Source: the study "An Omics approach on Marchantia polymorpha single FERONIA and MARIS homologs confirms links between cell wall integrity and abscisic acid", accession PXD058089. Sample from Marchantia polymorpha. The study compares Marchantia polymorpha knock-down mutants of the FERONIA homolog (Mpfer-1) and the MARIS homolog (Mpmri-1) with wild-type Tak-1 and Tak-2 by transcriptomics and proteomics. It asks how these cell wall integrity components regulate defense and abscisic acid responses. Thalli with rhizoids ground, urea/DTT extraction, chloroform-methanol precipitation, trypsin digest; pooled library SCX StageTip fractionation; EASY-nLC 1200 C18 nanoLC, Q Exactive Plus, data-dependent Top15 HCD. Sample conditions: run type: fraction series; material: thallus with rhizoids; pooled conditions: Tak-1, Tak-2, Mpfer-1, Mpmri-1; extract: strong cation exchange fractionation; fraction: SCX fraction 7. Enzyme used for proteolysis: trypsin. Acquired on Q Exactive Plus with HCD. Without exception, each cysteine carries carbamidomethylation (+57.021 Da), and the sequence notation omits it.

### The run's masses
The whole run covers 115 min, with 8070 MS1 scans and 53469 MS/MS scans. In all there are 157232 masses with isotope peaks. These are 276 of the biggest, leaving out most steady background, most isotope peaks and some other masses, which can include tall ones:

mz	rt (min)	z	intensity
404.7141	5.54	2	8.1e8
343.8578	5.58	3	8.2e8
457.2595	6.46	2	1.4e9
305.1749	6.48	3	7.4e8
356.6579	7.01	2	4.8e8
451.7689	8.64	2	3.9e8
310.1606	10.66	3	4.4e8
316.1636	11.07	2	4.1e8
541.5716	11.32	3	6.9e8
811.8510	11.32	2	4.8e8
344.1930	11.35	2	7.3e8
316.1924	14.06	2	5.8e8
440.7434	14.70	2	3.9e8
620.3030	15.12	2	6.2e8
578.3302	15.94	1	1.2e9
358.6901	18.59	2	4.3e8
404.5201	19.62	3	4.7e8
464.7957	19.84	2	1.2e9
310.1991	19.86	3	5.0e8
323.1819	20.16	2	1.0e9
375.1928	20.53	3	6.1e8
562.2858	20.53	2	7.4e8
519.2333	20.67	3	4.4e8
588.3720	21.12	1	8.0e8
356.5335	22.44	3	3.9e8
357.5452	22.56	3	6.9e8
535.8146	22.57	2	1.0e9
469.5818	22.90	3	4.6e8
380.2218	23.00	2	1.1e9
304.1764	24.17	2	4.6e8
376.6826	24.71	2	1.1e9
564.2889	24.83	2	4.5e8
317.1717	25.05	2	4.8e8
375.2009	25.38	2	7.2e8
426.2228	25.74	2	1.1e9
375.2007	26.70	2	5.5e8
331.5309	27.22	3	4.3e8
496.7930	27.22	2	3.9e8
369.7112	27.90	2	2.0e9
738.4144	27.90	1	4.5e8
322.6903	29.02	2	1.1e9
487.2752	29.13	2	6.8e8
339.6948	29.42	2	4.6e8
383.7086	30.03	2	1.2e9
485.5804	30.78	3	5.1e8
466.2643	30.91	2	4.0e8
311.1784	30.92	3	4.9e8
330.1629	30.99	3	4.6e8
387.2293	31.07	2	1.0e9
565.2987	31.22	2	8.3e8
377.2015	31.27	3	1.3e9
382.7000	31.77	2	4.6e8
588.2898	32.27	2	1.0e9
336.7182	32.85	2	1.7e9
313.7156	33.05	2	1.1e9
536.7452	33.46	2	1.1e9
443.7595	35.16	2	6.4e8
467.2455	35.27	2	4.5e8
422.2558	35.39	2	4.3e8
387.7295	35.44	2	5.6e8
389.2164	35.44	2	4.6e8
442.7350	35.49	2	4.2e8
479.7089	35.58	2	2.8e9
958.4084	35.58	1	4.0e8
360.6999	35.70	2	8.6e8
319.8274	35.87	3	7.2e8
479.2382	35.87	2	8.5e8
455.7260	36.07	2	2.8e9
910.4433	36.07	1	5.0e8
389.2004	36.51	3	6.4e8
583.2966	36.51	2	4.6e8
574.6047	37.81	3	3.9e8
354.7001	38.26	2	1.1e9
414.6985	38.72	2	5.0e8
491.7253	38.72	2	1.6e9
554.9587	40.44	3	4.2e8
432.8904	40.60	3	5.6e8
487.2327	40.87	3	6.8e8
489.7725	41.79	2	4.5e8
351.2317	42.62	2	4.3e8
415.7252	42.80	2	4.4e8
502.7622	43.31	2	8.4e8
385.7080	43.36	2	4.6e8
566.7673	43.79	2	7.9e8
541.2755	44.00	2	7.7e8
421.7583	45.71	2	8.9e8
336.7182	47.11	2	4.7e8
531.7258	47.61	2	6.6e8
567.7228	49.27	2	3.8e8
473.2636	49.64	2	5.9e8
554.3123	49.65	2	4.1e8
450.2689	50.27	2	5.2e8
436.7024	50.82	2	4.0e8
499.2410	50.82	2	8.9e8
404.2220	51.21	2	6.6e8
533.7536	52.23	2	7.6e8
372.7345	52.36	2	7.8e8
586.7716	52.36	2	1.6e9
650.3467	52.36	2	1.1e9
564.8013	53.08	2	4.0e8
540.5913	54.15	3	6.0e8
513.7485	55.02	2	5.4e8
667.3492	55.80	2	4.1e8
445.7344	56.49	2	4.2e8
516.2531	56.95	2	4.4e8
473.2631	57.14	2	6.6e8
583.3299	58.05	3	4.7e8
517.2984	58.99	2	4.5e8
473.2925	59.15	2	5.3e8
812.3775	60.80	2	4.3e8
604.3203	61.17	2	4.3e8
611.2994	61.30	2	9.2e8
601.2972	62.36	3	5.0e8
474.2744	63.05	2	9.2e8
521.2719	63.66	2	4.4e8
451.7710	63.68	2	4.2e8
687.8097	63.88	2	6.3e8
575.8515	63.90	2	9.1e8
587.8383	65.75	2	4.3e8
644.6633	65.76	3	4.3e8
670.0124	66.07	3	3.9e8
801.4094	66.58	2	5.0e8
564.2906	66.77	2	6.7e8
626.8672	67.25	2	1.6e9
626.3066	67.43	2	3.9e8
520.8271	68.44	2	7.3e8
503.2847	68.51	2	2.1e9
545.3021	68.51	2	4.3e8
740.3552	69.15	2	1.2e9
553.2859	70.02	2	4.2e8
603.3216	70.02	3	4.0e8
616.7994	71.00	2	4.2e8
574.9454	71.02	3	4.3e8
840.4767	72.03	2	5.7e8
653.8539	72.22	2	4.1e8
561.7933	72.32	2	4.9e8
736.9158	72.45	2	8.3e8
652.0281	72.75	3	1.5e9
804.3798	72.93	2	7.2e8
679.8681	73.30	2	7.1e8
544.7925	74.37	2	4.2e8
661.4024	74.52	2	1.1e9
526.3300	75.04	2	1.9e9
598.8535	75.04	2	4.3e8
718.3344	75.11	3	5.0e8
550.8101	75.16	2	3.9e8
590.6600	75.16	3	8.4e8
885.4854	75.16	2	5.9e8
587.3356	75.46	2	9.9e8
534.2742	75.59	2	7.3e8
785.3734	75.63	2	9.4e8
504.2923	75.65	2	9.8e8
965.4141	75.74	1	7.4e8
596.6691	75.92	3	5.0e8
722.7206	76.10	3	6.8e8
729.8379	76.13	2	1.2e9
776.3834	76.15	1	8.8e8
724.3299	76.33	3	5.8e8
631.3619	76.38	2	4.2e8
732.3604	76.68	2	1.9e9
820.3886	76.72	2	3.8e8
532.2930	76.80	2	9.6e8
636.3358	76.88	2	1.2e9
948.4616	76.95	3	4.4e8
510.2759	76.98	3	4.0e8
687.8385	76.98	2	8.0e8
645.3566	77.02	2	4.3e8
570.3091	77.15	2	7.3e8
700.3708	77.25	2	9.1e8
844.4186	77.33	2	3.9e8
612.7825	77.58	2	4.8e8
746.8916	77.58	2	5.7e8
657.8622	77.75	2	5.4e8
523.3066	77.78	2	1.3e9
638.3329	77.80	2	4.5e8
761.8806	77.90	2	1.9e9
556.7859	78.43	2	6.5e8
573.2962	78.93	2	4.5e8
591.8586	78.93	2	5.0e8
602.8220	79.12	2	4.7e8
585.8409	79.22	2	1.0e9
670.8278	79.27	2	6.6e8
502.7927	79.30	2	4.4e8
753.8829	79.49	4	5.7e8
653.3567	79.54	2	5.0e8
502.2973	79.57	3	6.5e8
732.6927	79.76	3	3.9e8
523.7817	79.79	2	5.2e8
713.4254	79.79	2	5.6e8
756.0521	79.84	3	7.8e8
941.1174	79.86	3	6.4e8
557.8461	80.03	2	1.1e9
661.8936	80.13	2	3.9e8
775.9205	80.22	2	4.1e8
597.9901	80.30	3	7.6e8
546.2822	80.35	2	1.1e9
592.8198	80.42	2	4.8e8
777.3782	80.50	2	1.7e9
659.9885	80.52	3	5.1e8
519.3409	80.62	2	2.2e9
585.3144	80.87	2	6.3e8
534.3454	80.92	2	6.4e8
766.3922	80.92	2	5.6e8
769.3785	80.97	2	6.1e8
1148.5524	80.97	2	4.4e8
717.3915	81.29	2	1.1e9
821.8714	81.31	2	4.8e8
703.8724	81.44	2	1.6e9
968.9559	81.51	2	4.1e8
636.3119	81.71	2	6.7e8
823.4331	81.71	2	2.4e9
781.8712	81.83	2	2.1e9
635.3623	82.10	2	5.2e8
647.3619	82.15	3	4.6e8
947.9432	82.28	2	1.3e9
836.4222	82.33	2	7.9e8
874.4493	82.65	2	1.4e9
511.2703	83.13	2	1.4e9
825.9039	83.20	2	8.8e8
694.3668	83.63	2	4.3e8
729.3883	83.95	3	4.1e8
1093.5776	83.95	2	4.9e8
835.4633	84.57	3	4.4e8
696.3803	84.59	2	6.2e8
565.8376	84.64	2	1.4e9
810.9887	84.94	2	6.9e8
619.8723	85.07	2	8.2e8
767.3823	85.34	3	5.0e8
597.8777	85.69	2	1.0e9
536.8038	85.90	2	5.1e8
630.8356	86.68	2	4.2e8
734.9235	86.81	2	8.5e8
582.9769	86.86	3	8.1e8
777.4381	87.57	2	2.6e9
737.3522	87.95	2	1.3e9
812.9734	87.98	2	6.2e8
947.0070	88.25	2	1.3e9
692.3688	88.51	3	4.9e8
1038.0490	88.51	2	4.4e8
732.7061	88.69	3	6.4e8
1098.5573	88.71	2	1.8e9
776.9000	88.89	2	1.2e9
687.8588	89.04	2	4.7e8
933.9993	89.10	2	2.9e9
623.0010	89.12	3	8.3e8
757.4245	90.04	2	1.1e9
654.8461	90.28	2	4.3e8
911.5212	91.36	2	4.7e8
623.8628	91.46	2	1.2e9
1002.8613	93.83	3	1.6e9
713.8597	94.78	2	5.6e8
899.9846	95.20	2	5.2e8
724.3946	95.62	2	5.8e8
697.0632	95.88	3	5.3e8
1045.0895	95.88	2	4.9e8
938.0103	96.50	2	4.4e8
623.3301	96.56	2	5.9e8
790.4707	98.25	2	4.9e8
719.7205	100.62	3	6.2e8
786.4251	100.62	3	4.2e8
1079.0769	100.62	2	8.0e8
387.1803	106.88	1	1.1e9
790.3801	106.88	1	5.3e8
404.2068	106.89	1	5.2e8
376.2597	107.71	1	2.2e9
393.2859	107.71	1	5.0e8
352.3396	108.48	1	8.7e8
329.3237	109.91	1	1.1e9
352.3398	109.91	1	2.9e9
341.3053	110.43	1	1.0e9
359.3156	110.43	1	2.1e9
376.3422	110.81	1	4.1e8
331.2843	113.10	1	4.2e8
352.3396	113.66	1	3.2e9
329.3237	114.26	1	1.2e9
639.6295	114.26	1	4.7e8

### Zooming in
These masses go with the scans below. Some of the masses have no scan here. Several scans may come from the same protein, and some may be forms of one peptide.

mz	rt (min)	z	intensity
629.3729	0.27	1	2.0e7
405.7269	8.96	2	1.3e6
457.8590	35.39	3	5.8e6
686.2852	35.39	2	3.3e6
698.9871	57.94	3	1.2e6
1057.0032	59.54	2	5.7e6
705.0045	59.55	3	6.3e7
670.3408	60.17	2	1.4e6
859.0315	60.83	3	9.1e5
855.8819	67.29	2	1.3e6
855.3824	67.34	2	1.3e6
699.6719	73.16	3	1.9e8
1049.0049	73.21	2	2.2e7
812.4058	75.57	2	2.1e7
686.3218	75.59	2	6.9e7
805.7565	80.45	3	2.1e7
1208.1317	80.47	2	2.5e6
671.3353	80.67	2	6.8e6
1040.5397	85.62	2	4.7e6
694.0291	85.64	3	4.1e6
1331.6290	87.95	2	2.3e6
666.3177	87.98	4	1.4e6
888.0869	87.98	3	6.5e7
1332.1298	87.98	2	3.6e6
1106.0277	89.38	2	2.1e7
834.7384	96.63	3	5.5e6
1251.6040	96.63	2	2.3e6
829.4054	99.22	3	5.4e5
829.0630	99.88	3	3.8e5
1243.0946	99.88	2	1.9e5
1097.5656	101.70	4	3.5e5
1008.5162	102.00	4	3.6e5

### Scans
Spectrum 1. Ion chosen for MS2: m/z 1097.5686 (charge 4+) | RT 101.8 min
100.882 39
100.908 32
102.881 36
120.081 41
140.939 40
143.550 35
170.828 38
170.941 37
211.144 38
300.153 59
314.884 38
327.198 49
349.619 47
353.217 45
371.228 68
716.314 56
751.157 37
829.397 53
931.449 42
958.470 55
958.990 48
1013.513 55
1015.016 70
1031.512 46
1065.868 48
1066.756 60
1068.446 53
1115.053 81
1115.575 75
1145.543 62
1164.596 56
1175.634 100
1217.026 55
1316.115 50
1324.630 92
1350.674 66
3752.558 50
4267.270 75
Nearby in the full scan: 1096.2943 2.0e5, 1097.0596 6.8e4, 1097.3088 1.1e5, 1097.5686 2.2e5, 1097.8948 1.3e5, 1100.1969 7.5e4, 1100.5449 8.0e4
Matched peaks:
958.470	y17++
1015.016	y18++
1115.053	y20++
1164.596	y21++
1175.634	b10
120.081	immonium F
Possible sequences:
1) LLDPPLHEFLPEGDIEEIVAELAAETGVEEEEILNRVEK at M+2 60%

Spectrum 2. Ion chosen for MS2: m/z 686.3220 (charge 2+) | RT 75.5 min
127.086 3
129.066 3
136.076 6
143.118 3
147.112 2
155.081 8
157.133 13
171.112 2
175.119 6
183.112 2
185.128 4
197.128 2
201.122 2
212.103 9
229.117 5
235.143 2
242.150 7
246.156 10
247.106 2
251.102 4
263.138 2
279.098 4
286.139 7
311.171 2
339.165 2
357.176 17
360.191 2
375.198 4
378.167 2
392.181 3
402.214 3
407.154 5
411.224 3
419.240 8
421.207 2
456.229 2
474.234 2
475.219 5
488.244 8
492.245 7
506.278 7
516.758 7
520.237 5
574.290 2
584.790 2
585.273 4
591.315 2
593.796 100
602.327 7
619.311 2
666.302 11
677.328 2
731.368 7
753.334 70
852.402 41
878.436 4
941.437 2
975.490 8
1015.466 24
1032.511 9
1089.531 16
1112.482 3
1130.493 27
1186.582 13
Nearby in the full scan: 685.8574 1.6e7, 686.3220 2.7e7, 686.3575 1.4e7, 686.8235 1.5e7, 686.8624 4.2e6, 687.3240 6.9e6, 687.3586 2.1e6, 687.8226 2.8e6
Matched peaks:
175.119	y1
419.240	y3
666.302	y5
753.334	y6
852.402	y7
1015.466	y8
1130.493	y9
129.066	b2
242.150	b3
357.176	b4
520.237	b5
619.311	b6
402.214	y3-NH3
1112.482	y9-H2O
339.165	b4-H2O
492.245	a5
591.315	a6
143.118	int. GL-CO
171.112	int. GL
201.122	int. LD-CO
229.117	int. LD
235.143	int. YV-CO
251.102	int. DY-CO
263.138	int. YV
279.098	int. DY
286.139	int. GLD
378.167	int. DYV
392.181	int. LDY
136.076	immonium Y
Possible sequences:
1) AGLDYVSCSPFR 99%
Further peaks fit a co-eluting peptide: AIPGGPFENLEAR (2+), giving b2 185.128, y2 246.156, y3 375.198, y5 602.327, y6 731.368, y7 878.436, y8 975.490, y9 1032.511, y10 1089.531, y11 1186.582

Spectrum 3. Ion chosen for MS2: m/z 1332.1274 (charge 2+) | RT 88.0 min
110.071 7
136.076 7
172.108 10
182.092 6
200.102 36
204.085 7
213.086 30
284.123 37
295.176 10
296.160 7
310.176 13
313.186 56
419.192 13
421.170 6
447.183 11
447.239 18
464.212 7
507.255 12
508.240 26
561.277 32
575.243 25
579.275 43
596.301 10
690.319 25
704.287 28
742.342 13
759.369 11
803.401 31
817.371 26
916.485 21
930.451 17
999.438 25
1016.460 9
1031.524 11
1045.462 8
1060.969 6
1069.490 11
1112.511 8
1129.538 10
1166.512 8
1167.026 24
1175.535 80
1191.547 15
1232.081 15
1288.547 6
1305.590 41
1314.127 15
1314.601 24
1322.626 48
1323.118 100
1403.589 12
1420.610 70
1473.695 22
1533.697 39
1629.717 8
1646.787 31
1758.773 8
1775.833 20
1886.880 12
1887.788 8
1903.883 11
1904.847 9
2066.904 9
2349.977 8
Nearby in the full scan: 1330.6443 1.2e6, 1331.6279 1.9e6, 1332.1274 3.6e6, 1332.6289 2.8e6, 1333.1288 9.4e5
Matched peaks:
310.176	y2
447.239	y3
561.277	y4
690.319	y5
803.401	y6
916.485	y7
1031.524	y8
1191.547	y9
1305.590	y10
1420.610	y11
1533.697	y12
1646.787	y13
1775.833	y14
1903.883	y15
1069.490	y17++
1175.535	y19++
1232.081	y20++
200.102	b2
313.186	b3
596.301	b6
759.369	b7
1016.460	b9
1129.538	b10
1288.547	y10-NH3
1403.589	y11-NH3
1758.773	y14-NH3
1886.880	y15-NH3
1060.969	y17-NH3++
1166.512	y19-H2O++
1167.026	y19-NH3++
182.092	b2-H2O
295.176	b3-H2O
296.160	b3-NH3
507.255	b5-H2O
508.240	b5-NH3
579.275	b6-NH3
742.342	b7-NH3
999.438	b9-NH3
1112.511	b10-NH3
172.108	a2
1322.626	precursor-H2O++
1323.118	precursor-NH3++
213.086	int. PD
284.123	int. PDA
421.170	int. YQE
575.243	int. PDAYQ
704.287	int. PDAYQE
110.071	immonium H
136.076	immonium Y
Possible sequences:
1) QALPDAYQELIDNCDILENHYK at M+1 99%

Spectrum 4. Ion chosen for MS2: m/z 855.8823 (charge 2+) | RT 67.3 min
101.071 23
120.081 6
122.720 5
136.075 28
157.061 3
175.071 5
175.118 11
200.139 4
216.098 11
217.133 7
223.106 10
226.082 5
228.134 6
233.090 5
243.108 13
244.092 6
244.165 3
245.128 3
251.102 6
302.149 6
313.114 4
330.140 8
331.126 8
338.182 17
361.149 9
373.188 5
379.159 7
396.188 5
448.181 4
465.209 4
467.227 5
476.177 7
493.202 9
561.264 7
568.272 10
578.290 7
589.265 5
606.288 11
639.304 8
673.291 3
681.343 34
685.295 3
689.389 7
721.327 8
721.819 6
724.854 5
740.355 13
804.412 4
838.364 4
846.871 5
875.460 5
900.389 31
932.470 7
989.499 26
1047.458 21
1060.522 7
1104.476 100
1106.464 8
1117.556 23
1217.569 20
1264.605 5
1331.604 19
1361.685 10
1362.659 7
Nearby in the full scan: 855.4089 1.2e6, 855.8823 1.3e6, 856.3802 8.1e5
Matched peaks:
175.118	y1
338.182	y2
467.227	y3
568.272	y4
639.304	y5
740.355	y6
900.389	y7
1047.458	y8
1104.476	y9
1217.569	y10
1331.604	y11
251.102	b2
379.159	b3
493.202	b4
606.288	b5
721.327	y12-H2O++
721.819	y12-NH3++
233.090	b2-H2O
361.149	b3-H2O
476.177	b4-NH3
589.265	b5-NH3
223.106	a2
465.209	a4
578.290	a5
846.871	precursor-NH3++
200.139	int. NL-CO
216.098	int. SQ
228.134	int. NL
243.108	int. QN
330.140	int. SQN
101.071	immonium Q
120.081	immonium F
136.075	immonium Y
Possible sequences:
1) YSQNLGFCTATEYR at M+1 99%

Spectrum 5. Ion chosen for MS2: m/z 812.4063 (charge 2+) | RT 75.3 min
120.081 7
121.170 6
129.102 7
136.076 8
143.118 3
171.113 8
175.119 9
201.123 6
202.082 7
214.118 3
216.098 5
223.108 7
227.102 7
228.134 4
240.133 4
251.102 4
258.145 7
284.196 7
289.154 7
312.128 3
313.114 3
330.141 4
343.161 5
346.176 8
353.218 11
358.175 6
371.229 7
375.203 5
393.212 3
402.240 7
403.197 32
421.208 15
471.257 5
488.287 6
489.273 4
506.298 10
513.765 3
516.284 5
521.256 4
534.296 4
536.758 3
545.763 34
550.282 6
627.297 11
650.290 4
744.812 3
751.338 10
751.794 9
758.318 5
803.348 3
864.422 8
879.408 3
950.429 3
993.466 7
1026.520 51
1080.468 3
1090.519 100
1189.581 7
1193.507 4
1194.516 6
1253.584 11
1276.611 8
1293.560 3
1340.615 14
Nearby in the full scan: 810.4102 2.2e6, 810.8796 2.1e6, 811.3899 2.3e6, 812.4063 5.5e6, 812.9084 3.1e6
Matched peaks:
175.119	y1
650.290	y5
751.338	y6
864.422	y7
993.466	y8
1090.519	y9
545.763	y9++
1253.584	y10
627.297	y10++
1340.615	y11
171.113	b2
284.196	b3
371.229	b4
534.296	b5
1026.520	y9-CH4SO
513.765	y9-CH4SO++
536.758	y9-H2O++
1189.581	y10-CH4SO
1276.611	y11-CH4SO
353.218	b4-H2O
516.284	b5-H2O
143.118	a2
506.298	a5
201.123	int. IS
223.108	int. SY-CO
227.102	int. PE
240.133	int. GIS-H2O
251.102	int. SY
258.145	int. GIS
421.208	int. GISY
136.076	immonium Y
Possible sequences:
1) LGISYPELTEM(ox)QAR 99%

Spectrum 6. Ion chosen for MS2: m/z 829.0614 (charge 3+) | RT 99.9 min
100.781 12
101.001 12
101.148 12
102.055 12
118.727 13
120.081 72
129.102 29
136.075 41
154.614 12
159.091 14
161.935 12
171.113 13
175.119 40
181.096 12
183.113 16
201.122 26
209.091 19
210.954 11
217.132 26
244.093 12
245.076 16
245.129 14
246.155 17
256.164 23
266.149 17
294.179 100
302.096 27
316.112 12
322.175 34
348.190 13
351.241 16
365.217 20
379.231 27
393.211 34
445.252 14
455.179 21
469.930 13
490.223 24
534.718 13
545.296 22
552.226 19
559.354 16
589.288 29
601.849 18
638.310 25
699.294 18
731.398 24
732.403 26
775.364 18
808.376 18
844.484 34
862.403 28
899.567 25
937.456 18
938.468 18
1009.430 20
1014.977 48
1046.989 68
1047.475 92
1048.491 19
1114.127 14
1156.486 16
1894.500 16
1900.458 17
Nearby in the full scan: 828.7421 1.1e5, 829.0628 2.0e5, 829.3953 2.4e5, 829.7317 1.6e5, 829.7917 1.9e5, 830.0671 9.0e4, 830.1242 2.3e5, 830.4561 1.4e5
Matched peaks:
175.119	y1
246.155	y2
490.223	y4
589.288	y5
775.364	y6
862.403	y7
1009.430	y8
1156.486	y9
1046.989	y19++
209.091	b2
322.175	b3
393.211	b4
1014.977	y19-CH4SO++
181.096	a2
294.179	a3
365.217	a4
266.149	int. APP
316.112	int. DEA
379.231	int. PLAP
102.055	immonium E
120.081	immonium F
159.091	immonium W
Possible sequences:
1) (pyro)-QPLAPPAISGDLGEFM(ox)SWVDEAR 99%

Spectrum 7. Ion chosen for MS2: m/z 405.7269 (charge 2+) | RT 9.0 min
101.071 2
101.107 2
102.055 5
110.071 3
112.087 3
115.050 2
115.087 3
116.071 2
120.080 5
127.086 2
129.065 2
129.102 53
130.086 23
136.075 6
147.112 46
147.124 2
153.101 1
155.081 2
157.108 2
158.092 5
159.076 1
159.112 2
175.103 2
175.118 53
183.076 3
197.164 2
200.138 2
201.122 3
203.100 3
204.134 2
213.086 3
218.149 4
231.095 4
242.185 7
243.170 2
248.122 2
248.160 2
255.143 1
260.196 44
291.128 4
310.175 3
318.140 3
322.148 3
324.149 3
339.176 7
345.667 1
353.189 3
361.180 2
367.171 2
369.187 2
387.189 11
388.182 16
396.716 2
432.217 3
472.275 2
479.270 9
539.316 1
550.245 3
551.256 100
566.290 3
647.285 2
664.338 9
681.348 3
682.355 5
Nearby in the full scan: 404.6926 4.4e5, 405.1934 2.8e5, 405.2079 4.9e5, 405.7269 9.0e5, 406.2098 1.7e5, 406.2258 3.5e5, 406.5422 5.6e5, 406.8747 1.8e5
Matched peaks:
147.112	y1
260.196	y2
472.275	y4
183.076	b2
339.176	b3
551.256	b5
664.338	b6
129.102	y1-H2O
130.086	y1-NH3
242.185	y2-H2O
243.170	y2-NH3
322.148	b3-NH3
155.081	a2
396.716	precursor-H2O++
213.086	int. PD
369.187	int. RPD
101.071	immonium Q
101.107	immonium K
112.087	immonium R-NH3
Possible sequences:
1) (pyro)-QARPDLK 85%

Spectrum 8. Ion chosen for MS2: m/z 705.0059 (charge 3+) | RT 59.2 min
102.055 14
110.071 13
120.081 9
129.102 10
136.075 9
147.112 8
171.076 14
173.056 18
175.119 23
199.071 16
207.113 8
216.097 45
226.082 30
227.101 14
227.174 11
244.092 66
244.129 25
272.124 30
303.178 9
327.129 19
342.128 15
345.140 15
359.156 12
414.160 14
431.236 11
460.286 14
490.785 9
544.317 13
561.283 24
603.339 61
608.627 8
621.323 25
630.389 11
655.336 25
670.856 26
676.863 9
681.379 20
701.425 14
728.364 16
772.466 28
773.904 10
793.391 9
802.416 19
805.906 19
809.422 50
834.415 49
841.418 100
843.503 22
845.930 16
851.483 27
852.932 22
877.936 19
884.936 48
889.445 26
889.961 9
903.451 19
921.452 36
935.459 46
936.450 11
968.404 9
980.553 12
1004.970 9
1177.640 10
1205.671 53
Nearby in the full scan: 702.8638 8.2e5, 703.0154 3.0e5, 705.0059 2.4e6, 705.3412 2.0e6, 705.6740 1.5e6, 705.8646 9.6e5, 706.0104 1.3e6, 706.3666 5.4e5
Matched peaks:
175.119	y1
460.286	y4
630.389	y6
701.425	y7
772.466	y8
843.503	y9
980.553	y10
490.785	y10++
621.323	y13++
670.856	y14++
728.364	y15++
841.418	y17++
884.936	y18++
935.459	y19++
244.092	b2
345.140	b3
1177.640	y13-CH4SO
809.422	y17-CH4SO++
852.932	y18-CH4SO++
226.082	b2-H2O
327.129	b3-H2O
414.160	b4-H2O
216.097	a2
227.101	int. PE
227.174	int. IL
272.124	int. DVG
342.128	int. PED
102.055	immonium E
110.071	immonium H
Possible sequences:
1) NETSPEDVGGM(ox)HAAAGILTAR 99%

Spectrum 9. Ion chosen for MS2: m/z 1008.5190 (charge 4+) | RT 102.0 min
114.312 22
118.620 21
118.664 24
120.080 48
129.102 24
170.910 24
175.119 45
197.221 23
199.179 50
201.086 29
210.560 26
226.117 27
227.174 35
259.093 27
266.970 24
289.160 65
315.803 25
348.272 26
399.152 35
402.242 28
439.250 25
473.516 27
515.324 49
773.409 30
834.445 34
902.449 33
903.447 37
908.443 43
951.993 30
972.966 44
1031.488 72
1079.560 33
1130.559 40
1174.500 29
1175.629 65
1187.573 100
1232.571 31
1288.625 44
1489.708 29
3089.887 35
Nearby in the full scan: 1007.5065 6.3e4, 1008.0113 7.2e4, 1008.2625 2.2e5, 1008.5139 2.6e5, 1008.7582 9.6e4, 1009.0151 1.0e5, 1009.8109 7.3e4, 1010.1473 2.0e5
Matched peaks:
175.119	y1
289.160	y2
402.242	y3
515.324	y4
773.409	y6
902.449	y7
1031.488	y8
1130.559	y9
1187.573	y10
1288.625	y11
227.174	b2
439.250	b4
1175.629	b10
908.443	b16++
972.966	b17++
199.179	a2
201.086	int. AE
120.080	immonium F
903.447	y7 M+1
Possible sequences:
1) LLDPPLHEFLPEGDIEEIVAELAAETGVEEEEILNR at M+2 90%

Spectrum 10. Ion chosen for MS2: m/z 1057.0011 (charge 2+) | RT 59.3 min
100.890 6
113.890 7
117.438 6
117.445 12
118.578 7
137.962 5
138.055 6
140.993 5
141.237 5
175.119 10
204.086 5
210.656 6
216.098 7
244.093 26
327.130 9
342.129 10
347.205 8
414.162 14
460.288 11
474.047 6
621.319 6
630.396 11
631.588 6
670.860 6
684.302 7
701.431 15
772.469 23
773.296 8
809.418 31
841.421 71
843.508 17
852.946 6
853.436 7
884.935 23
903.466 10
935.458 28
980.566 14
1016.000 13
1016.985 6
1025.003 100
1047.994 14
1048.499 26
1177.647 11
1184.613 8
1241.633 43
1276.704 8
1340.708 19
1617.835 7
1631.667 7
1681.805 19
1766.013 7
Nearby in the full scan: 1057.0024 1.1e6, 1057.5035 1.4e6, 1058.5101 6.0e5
The same neutral mass as scan 8, in a different charge state and at about the same time. Recurring here: scan 8's y8, y9, y10, y13++, y14++, y17++, y18++ and y19++.
Matched peaks:
175.119	y1
347.205	y3
460.288	y4
630.396	y6
701.431	y7
772.469	y8
843.508	y9
980.566	y10
1184.613	y12
1241.633	y13
621.319	y13++
1340.708	y14
670.860	y14++
841.421	y17++
884.935	y18++
935.458	y19++
244.093	b2
773.296	b7
1177.647	y13-CH4SO
1276.704	y14-CH4SO
1617.835	y17-CH4SO
809.418	y17-CH4SO++
903.466	y19-CH4SO++
327.130	b3-H2O
414.162	b4-H2O
216.098	a2
1025.003	precursor-CH4SO++
1047.994	precursor-H2O++
1048.499	precursor-NH3++
342.129	int. PED
Possible sequences:
1) NETSPEDVGGM(ox)HAAAGILTAR 99%

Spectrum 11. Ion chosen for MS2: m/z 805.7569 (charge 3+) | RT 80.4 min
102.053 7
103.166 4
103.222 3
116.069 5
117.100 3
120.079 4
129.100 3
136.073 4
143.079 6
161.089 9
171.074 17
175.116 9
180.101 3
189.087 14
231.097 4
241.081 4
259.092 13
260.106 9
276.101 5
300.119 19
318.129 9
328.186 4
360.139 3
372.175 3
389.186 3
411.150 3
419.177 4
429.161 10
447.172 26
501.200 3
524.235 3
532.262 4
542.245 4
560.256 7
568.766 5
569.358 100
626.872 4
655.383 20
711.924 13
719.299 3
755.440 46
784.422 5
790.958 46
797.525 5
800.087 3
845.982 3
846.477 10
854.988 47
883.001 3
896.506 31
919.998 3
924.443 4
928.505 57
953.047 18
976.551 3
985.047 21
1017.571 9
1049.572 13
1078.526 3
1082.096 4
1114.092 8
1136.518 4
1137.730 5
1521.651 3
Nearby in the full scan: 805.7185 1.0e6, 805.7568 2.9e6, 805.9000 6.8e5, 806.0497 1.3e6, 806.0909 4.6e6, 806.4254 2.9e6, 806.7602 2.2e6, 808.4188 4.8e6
Matched peaks:
175.116	y1
797.525	y7
569.358	y10++
626.872	y11++
655.383	y12++
711.924	y13++
755.440	y14++
790.958	y15++
854.988	y16++
928.505	y17++
985.047	y18++
1049.572	y19++
1114.092	y20++
189.087	b2
318.129	b3
447.172	b4
560.256	b5
845.982	y16-H2O++
846.477	y16-NH3++
896.506	y17-CH4SO++
919.998	y17-NH3++
953.047	y18-CH4SO++
1017.571	y19-CH4SO++
1082.096	y20-CH4SO++
171.074	b2-H2O
300.119	b3-H2O
429.161	b4-H2O
542.245	b5-H2O
161.089	a2
419.177	a4
532.262	a5
784.422	precursor-CH4SO+++
800.087	precursor-NH3+++
231.097	int. TE
241.081	int. EE-H2O
259.092	int. EE
276.101	int. M(ox)Q
360.139	int. TEE
372.175	int. EEI
389.186	int. IM(ox)Q
102.053	immonium E
Possible sequences:
1) STEEIM(ox)QASLGDPSRPLLLSVR 99%

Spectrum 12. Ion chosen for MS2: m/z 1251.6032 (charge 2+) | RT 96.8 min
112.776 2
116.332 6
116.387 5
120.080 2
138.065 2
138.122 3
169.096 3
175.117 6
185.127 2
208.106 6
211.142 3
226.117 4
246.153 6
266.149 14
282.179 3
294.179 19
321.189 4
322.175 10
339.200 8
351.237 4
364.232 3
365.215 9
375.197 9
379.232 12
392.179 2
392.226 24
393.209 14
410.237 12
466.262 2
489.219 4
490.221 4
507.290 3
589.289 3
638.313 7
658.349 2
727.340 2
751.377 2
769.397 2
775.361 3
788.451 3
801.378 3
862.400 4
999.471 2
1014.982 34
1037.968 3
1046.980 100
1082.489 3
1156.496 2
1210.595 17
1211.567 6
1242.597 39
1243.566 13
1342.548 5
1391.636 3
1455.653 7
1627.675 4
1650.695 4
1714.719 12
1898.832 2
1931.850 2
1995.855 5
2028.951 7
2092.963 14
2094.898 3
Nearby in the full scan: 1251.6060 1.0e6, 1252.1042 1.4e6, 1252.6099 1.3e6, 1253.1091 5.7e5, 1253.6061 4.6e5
Against scan 6, the neutral mass is about 17.03 Da heavier. The peaks in common include that scan's y1, y2, y4, y5, y6, y7, y9 and y19++. Moved by the same mass: scan 6's b2 to 226.117, b3 to 339.200, b4 to 410.237.
Matched peaks:
175.117	y1
246.153	y2
375.197	y3
490.221	y4
589.289	y5
775.361	y6
862.400	y7
1156.496	y9
1342.548	y11
1455.653	y12
1627.675	y14
1714.719	y15
1898.832	y17
1995.855	y18
2092.963	y19
1046.980	y19++
1082.489	y20++
226.117	b2
339.200	b3
410.237	b4
507.290	b5
788.451	b8
2028.951	y19-CH4SO
1014.982	y19-CH4SO++
1037.968	y19-H2O++
208.106	b2-H2O
321.189	b3-H2O
322.175	b3-NH3
392.226	b4-H2O
393.209	b4-NH3
658.349	b7-NH3
1242.597	precursor-H2O++
169.096	int. AP
185.127	int. LA
211.142	int. PL
266.149	int. APP
282.179	int. PLA
379.232	int. PLAP
466.262	int. PPAIS
120.080	immonium F
Possible sequences:
1) QPLAPPAISGDLGEFM(ox)SWVDEAR 99%

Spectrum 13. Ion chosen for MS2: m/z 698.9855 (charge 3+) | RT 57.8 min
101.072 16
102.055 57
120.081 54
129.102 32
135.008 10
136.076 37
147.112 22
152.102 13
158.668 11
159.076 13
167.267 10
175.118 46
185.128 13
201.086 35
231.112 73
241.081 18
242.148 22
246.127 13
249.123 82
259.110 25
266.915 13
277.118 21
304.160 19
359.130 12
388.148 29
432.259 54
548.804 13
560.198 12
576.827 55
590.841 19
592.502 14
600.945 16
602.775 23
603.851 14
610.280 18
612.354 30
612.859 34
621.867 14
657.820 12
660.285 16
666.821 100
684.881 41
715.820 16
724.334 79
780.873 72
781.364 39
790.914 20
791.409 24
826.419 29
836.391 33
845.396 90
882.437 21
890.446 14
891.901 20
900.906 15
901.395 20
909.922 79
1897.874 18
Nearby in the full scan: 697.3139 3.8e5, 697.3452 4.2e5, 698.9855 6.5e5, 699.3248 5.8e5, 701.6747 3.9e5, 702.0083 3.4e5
Matched peaks:
147.112	y1
432.259	y3
610.280	y9++
666.821	y10++
724.334	y11++
780.873	y12++
845.396	y13++
909.922	y14++
277.118	b2
129.102	y1-H2O
657.820	y10-H2O++
715.820	y11-NH3++
836.391	y13-H2O++
900.906	y14-H2O++
259.110	b2-H2O
388.148	b3-H2O
102.055	a1
249.123	a2
120.081	immonium F
Possible sequences:
1) EFEELDIREEEEDERK 99%

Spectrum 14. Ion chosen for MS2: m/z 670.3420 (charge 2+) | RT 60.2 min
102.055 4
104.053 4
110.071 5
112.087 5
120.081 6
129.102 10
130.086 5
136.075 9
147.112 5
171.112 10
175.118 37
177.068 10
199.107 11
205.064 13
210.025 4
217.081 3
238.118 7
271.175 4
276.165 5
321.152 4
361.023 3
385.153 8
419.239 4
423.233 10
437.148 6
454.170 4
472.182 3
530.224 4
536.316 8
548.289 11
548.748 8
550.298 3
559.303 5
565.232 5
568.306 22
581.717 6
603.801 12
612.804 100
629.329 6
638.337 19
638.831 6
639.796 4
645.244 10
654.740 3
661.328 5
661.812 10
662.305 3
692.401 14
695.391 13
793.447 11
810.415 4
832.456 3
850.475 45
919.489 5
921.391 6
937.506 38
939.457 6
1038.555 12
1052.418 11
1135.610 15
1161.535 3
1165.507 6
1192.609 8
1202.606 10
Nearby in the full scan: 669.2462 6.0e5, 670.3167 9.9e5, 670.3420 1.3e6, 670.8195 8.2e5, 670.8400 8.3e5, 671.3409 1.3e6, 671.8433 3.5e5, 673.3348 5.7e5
Matched peaks:
175.118	y1
276.165	y2
423.233	y3
536.316	y4
692.401	y6
793.447	y7
850.475	y8
937.506	y9
1038.555	y10
1135.610	y11
568.306	y11++
205.064	b2
832.456	y8-H2O
919.489	y9-H2O
559.303	y11-H2O++
238.118	b3-CH4SO
385.153	b4-H2O
472.182	b5-H2O
177.068	a2
638.337	precursor-CH4SO++
661.328	precursor-H2O++
171.112	int. PT-CO
199.107	int. PT
104.053	immonium M
112.087	immonium R-NH3
120.081	immonium F
Possible sequences:
1) M(ox)GPTSGTGVLFTR 90%

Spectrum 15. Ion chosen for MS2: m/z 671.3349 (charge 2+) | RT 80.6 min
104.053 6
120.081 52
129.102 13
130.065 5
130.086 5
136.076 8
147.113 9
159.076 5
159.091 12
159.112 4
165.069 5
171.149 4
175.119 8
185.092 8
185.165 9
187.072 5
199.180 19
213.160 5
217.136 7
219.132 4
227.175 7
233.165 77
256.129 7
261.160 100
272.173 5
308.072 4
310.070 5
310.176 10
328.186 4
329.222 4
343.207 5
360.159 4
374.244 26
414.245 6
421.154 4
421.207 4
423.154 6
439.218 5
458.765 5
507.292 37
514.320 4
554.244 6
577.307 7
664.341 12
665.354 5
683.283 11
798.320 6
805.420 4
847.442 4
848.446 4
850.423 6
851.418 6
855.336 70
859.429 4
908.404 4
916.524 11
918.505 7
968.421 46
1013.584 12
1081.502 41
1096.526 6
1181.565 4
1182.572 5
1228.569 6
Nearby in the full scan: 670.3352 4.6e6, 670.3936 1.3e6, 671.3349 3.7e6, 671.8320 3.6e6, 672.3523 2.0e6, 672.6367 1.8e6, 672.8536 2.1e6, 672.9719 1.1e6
Matched peaks:
147.113	y1
310.176	y2
439.218	y3
554.244	y4
683.283	y5
798.320	y6
855.336	y7
968.421	y8
1081.502	y9
1228.569	y10
261.160	b2
374.244	b3
129.102	y1-H2O
130.086	y1-NH3
421.207	y3-H2O
233.165	a2
199.180	int. LI-CO
227.175	int. LI
120.081	immonium F
136.076	immonium Y
Possible sequences:
1) LFLIGDEDEYK 99%

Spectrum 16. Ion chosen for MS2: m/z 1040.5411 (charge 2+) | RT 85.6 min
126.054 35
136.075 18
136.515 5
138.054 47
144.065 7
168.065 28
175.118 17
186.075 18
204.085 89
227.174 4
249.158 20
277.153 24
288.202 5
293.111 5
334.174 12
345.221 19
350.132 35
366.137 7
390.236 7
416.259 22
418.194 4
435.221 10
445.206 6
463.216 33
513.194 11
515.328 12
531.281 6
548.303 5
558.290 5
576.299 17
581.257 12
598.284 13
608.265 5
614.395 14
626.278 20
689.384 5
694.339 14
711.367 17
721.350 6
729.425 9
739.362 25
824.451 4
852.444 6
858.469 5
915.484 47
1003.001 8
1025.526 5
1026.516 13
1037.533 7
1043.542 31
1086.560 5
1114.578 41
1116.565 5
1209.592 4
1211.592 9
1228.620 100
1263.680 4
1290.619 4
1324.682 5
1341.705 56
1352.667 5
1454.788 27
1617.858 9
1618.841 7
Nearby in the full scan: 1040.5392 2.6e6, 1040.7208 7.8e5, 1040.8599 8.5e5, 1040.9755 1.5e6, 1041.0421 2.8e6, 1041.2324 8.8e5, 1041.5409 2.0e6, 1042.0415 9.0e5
Matched peaks:
175.118	y1
288.202	y2
345.221	y3
416.259	y4
515.328	y5
614.395	y6
729.425	y7
858.469	y8
915.484	y9
1043.542	y10
1114.578	y11
1228.620	y12
1341.705	y13
1454.788	y14
1617.858	y15
277.153	b2
334.174	b3
463.216	b4
626.278	b5
739.362	b6
852.444	b7
1037.533	b9
1025.526	y10-H2O
1026.516	y10-NH3
1211.592	y12-NH3
1324.682	y13-NH3
445.206	b4-H2O
608.265	b5-H2O
721.350	b6-H2O
249.158	a2
435.221	a4
598.284	a5
711.367	a6
824.451	a7
227.174	int. LI
293.111	int. EY
350.132	int. YGE
390.236	int. YLI
513.194	int. YGEY
136.075	immonium Y
Possible sequences:
1) LYGEYLINAQGEDVVAGIR 99%

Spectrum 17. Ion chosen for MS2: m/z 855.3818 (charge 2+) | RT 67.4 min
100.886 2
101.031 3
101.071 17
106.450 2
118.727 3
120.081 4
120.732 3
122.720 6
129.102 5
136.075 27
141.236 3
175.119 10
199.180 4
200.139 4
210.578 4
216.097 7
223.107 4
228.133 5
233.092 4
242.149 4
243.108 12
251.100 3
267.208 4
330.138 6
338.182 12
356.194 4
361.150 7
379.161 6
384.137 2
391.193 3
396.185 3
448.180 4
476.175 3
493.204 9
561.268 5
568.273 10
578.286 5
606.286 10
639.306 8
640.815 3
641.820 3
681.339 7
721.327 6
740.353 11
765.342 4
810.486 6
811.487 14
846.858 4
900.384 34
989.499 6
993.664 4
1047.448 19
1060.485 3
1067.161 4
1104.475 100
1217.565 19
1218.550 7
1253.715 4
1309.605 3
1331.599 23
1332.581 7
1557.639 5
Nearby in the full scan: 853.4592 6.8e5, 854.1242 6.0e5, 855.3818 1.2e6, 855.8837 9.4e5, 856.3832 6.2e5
Matched peaks:
175.119	y1
338.182	y2
568.273	y4
639.306	y5
740.353	y6
900.384	y7
1047.448	y8
1104.475	y9
1217.565	y10
1331.599	y11
251.100	b2
379.161	b3
493.204	b4
606.286	b5
721.327	y12-H2O++
765.342	y13-NH3++
233.092	b2-H2O
361.150	b3-H2O
476.175	b4-NH3
223.107	a2
846.858	precursor-NH3++
200.139	int. NL-CO
216.097	int. SQ
228.133	int. NL
243.108	int. QN
330.138	int. SQN
356.194	int. QNL
101.071	immonium Q
120.081	immonium F
136.075	immonium Y
Possible sequences:
1) YSQNLGFCTATEYR 99%

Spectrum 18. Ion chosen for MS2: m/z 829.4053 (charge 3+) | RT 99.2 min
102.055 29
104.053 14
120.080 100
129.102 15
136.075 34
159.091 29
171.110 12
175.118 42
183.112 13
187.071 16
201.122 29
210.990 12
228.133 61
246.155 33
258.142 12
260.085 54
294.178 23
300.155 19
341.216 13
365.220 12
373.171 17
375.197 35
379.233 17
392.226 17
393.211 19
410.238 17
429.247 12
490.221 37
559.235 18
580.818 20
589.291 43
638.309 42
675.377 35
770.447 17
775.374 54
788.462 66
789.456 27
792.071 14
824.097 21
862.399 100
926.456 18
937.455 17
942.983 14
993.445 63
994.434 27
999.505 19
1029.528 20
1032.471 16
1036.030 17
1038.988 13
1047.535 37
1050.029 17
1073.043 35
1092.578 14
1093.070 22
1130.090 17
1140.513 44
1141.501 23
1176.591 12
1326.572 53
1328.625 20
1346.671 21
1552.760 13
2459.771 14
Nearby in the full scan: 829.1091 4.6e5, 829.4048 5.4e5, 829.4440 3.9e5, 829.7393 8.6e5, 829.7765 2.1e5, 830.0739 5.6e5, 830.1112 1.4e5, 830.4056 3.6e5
Against scan 12, this peptide measures about 16.00 Da lighter. Recurring here: scan 12's b8, y1, y2, y3, y4, y5, y6 and y7. Shifted by that mass, divided by the ion's charge: scan 12's y9 to 1140.513, y11 to 1326.572, y19++ to 1038.988.
Matched peaks:
175.118	y1
246.155	y2
375.197	y3
490.221	y4
589.291	y5
775.374	y6
862.399	y7
993.445	y8
1140.513	y9
1326.572	y11
1038.988	y19++
410.238	b4
675.377	b7
788.462	b8
1047.535	b11
1346.671	b14
392.226	b4-H2O
393.211	b4-NH3
770.447	b8-H2O
1029.528	b11-H2O
171.110	int. LG
183.112	int. IS-H2O
187.071	int. GE
201.122	int. IS
258.142	int. ISG
260.085	int. SGD
300.155	int. LGE
373.171	int. ISGD
379.233	int. PLAP
102.055	immonium E
104.053	immonium M
120.080	immonium F
159.091	immonium W
Possible sequences:
1) QPLAPPAISGDLGEFMSWVDEAR 99%

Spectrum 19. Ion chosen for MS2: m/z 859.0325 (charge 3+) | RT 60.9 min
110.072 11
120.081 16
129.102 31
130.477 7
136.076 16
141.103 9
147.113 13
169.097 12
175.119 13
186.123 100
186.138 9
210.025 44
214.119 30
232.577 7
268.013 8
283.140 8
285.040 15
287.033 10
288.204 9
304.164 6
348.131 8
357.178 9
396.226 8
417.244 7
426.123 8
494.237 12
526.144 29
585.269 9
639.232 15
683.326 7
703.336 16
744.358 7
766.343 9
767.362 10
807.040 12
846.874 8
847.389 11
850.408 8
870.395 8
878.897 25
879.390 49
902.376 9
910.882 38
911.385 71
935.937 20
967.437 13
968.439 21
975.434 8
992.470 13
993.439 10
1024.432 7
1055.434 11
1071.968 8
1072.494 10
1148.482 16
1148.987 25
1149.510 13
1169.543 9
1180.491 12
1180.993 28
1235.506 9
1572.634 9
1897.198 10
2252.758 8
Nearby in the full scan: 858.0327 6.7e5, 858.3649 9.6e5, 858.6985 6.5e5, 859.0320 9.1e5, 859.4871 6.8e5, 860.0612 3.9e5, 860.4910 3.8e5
Matched peaks: none
Possible sequences: unassigned

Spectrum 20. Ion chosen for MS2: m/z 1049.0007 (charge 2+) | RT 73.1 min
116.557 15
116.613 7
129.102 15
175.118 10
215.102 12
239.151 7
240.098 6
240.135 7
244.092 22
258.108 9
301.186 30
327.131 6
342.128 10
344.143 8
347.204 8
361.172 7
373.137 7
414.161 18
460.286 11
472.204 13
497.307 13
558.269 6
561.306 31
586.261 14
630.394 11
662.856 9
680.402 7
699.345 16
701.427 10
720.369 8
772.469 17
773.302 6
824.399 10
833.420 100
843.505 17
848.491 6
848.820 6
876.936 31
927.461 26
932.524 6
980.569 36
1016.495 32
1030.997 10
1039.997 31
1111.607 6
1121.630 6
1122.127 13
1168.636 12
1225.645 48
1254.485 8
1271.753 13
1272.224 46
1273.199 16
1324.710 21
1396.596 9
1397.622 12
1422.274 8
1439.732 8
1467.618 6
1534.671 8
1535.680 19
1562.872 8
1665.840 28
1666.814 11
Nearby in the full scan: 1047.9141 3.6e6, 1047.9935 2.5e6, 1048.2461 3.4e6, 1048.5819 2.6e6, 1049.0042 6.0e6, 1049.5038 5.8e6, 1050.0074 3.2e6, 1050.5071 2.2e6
Relative to scan 10, this peptide measures about 16.00 Da lighter. The peaks in common include scan 10's y1, y3, y4, y6, y7, y8, y9 and y10. Shifted by that mass, divided by the ion's charge: that scan's y12 to 1168.636, y13 to 1225.645, y14 to 1324.710, y14++ to 662.856, y17++ to 833.420.
Matched peaks:
175.118	y1
347.204	y3
460.286	y4
630.394	y6
701.427	y7
772.469	y8
843.505	y9
980.569	y10
1111.607	y11
1168.636	y12
1225.645	y13
1324.710	y14
662.856	y14++
1439.732	y15
720.369	y15++
1665.840	y17
833.420	y17++
876.936	y18++
927.461	y19++
244.092	b2
773.302	b7
1254.485	b12
1396.596	b14
1467.618	b15
327.131	b3-H2O
414.161	b4-H2O
1039.997	precursor-H2O++
215.102	int. DV
342.128	int. PED
344.143	int. EDV
Possible sequences:
1) NETSPEDVGGMHAAAGILTAR 99%

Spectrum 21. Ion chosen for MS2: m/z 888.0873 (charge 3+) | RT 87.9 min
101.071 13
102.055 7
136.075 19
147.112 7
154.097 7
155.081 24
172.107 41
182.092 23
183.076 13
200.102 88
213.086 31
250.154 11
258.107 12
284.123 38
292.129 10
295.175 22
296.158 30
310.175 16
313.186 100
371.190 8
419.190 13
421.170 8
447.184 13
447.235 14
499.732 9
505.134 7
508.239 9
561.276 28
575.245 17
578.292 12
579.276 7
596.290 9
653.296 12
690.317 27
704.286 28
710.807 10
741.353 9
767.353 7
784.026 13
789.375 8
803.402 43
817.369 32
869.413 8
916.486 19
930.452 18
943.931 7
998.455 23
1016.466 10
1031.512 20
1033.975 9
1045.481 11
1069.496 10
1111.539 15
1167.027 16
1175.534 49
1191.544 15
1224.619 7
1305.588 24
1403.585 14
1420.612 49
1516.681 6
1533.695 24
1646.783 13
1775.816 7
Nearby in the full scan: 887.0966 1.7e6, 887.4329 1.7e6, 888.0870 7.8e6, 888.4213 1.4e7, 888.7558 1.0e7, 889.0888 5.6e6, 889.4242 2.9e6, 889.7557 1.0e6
Matched peaks:
147.112	y1
310.175	y2
447.235	y3
561.276	y4
690.317	y5
803.402	y6
916.486	y7
1031.512	y8
1191.544	y9
1305.588	y10
653.296	y10++
1420.612	y11
710.807	y11++
1533.695	y12
767.353	y12++
1646.783	y13
1775.816	y14
1033.975	y16++
1069.496	y17++
1175.534	y19++
784.026	y19+++
200.102	b2
313.186	b3
1016.466	b9
1403.585	y11-NH3
1516.681	y12-NH3
943.931	y15-NH3++
1167.027	y19-NH3++
182.092	b2-H2O
183.076	b2-NH3
295.175	b3-H2O
296.158	b3-NH3
508.239	b5-NH3
578.292	b6-H2O
579.276	b6-NH3
741.353	b7-H2O
869.413	b8-H2O
998.455	b9-H2O
1111.539	b10-H2O
1224.619	b11-H2O
101.071	a1
172.107	a2
213.086	int. PD
258.107	int. QE
284.123	int. PDA
292.129	int. YQ
371.190	int. QEL
421.170	int. YQE
447.184	int. PDAY
505.134	int. DNCD
575.245	int. PDAYQ
704.286	int. PDAYQE
102.055	immonium E
136.075	immonium Y
Possible sequences:
1) QALPDAYQELIDNCDILENHYK 99%

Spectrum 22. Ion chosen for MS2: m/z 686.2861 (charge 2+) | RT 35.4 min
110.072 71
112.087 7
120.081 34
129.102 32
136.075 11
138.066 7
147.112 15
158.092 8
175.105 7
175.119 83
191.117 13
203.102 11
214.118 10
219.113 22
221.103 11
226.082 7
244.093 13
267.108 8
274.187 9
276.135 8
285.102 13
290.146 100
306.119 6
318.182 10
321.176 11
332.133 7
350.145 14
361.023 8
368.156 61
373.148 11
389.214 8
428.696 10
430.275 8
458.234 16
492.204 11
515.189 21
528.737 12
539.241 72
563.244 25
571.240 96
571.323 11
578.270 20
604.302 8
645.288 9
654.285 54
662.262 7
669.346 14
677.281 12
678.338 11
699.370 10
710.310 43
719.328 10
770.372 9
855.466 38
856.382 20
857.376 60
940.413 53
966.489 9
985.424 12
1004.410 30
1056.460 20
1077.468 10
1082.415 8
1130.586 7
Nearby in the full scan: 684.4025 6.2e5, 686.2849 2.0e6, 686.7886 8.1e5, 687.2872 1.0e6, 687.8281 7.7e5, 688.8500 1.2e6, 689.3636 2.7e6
Matched peaks:
175.119	y1
290.146	y2
492.204	y4
563.244	y5
710.310	y6
857.376	y7
1004.410	y8
571.240	y9++
368.156	b3
515.189	b4
662.262	b5
1082.415	b9
158.092	y1-NH3
940.413	y8-CH4SO
1077.468	y9-CH4SO
539.241	y9-CH4SO++
350.145	b3-H2O
203.102	a2
654.285	precursor-CH4SO++
677.281	precursor-H2O++
191.117	int. FA-CO
219.113	int. FA
267.108	int. EH
285.102	int. HM(ox)
110.072	immonium H
112.087	immonium R-NH3
120.081	immonium F
Possible sequences:
1) TEHM(ox)FFASDDR 99%

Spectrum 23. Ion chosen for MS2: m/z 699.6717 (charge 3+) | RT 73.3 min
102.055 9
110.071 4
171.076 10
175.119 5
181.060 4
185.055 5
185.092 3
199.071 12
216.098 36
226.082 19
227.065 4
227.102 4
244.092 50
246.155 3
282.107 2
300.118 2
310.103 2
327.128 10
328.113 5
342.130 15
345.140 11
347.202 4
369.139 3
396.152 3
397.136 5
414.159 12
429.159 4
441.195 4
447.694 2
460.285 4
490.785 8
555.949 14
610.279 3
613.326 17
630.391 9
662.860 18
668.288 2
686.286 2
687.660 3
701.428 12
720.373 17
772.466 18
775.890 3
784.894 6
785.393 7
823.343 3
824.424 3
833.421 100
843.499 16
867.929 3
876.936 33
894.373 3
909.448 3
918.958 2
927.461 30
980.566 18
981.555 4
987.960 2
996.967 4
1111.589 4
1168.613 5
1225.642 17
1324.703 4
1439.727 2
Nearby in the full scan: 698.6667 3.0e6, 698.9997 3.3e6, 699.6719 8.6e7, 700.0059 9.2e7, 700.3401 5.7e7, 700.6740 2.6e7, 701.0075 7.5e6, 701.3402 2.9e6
Same neutral mass as scan 20, at another charge and at about the same time. Recurring here: scan 20's y13, y14, y14++, y15, y15++, y17++, y18++ and y19++.
Matched peaks:
175.119	y1
246.155	y2
347.202	y3
460.285	y4
630.391	y6
701.428	y7
772.466	y8
843.499	y9
980.566	y10
490.785	y10++
1168.613	y12
1225.642	y13
613.326	y13++
1324.703	y14
662.860	y14++
1439.727	y15
720.373	y15++
784.894	y16++
833.421	y17++
876.936	y18++
927.461	y19++
244.092	b2
345.140	b3
775.890	y16-H2O++
867.929	y18-H2O++
226.082	b2-H2O
227.065	b2-NH3
327.128	b3-H2O
328.113	b3-NH3
414.159	b4-H2O
216.098	a2
185.092	int. SP
227.102	int. PE
342.130	int. PED
429.159	int. SPED
441.195	int. PEDV
102.055	immonium E
110.071	immonium H
785.393	y16++ M+1
Possible sequences:
1) NETSPEDVGGMHAAAGILTAR 99%

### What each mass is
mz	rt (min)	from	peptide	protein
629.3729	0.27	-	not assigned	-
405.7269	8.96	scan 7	(pyro)-QARPDLK	pyruvate, phosphate dikinase (A0A176VEY9)
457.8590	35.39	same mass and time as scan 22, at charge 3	TEHM(ox)FFASDDR	pyruvate, phosphate dikinase (A0A176VEY9)
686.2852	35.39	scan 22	TEHM(ox)FFASDDR	pyruvate, phosphate dikinase (A0A176VEY9)
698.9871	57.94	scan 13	EFEELDIREEEEDERK	Uncharacterized protein (A0A176W413)
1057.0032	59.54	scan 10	NETSPEDVGGM(ox)HAAAGILTAR	pyruvate, phosphate dikinase (A0A176VEY9)
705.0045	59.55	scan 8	NETSPEDVGGM(ox)HAAAGILTAR	pyruvate, phosphate dikinase (A0A176VEY9)
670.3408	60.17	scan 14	M(ox)GPTSGTGVLFTR	pyruvate, phosphate dikinase (A0A176VEY9)
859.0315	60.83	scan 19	not assigned	-
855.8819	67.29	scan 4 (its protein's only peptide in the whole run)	YSQNLGFCTATEYR at M+1	Glucose/Sorbosone dehydrogenase domain-containing protein (A0A176WCE2) (rests on one peptide)
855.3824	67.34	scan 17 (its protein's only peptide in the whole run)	YSQNLGFCTATEYR	Glucose/Sorbosone dehydrogenase domain-containing protein (A0A176WCE2) (rests on one peptide)
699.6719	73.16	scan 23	NETSPEDVGGMHAAAGILTAR	pyruvate, phosphate dikinase (A0A176VEY9)
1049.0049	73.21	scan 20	NETSPEDVGGMHAAAGILTAR	pyruvate, phosphate dikinase (A0A176VEY9)
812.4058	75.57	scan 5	LGISYPELTEM(ox)QAR	pyruvate, phosphate dikinase (A0A176VEY9)
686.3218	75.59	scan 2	AGLDYVSCSPFR	pyruvate, phosphate dikinase (A0A176VEY9)
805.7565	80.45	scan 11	STEEIM(ox)QASLGDPSRPLLLSVR	pyruvate, phosphate dikinase (A0A176VEY9)
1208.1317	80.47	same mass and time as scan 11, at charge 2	STEEIM(ox)QASLGDPSRPLLLSVR	pyruvate, phosphate dikinase (A0A176VEY9)
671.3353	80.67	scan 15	LFLIGDEDEYK	Uncharacterized protein (A0A176W413)
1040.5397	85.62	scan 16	LYGEYLINAQGEDVVAGIR	pyruvate, phosphate dikinase (A0A176VEY9)
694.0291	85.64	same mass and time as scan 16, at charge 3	LYGEYLINAQGEDVVAGIR	pyruvate, phosphate dikinase (A0A176VEY9)
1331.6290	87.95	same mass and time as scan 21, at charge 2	QALPDAYQELIDNCDILENHYK	pyruvate, phosphate dikinase (A0A176VEY9)
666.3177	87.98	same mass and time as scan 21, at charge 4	QALPDAYQELIDNCDILENHYK	pyruvate, phosphate dikinase (A0A176VEY9)
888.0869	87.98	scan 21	QALPDAYQELIDNCDILENHYK	pyruvate, phosphate dikinase (A0A176VEY9)
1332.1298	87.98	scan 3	QALPDAYQELIDNCDILENHYK at M+1	pyruvate, phosphate dikinase (A0A176VEY9)
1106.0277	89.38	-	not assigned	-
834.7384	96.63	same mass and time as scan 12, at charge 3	QPLAPPAISGDLGEFM(ox)SWVDEAR	pyruvate, phosphate dikinase (A0A176VEY9)
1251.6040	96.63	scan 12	QPLAPPAISGDLGEFM(ox)SWVDEAR	pyruvate, phosphate dikinase (A0A176VEY9)
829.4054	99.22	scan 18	QPLAPPAISGDLGEFMSWVDEAR	pyruvate, phosphate dikinase (A0A176VEY9)
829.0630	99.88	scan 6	(pyro)-QPLAPPAISGDLGEFM(ox)SWVDEAR	pyruvate, phosphate dikinase (A0A176VEY9)
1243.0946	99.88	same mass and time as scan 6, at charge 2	(pyro)-QPLAPPAISGDLGEFM(ox)SWVDEAR	pyruvate, phosphate dikinase (A0A176VEY9)
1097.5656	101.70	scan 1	LLDPPLHEFLPEGDIEEIVAELAAETGVEEEEILNRVEK at M+2 (uncertain)	pyruvate, phosphate dikinase (A0A176VEY9), if the peptide is right
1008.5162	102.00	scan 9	LLDPPLHEFLPEGDIEEIVAELAAETGVEEEEILNR at M+2	pyruvate, phosphate dikinase (A0A176VEY9)

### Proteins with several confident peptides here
- Scans 2, 3, 5, 6, 7, 8, 9, 10, 11, 12, 14, 16, 18, 20, 21, 22 and 23: 11 peptides of pyruvate, phosphate dikinase (AXG93_4273s1040, A0A176VEY9). These scans cover residues 289-310, 463-475, 484-502, 512-533, 645-665, 726-748, 778-788, 835-870, 888-901, 1039-1045 and 1065-1076 of its 1090 residues. Scan 1 may belong here too.
- Scans 13 and 15: 2 peptides of Uncharacterized protein (AXG93_4009s1260, A0A176W413). These scans cover residues 374-384 and 406-421 of its 473 residues.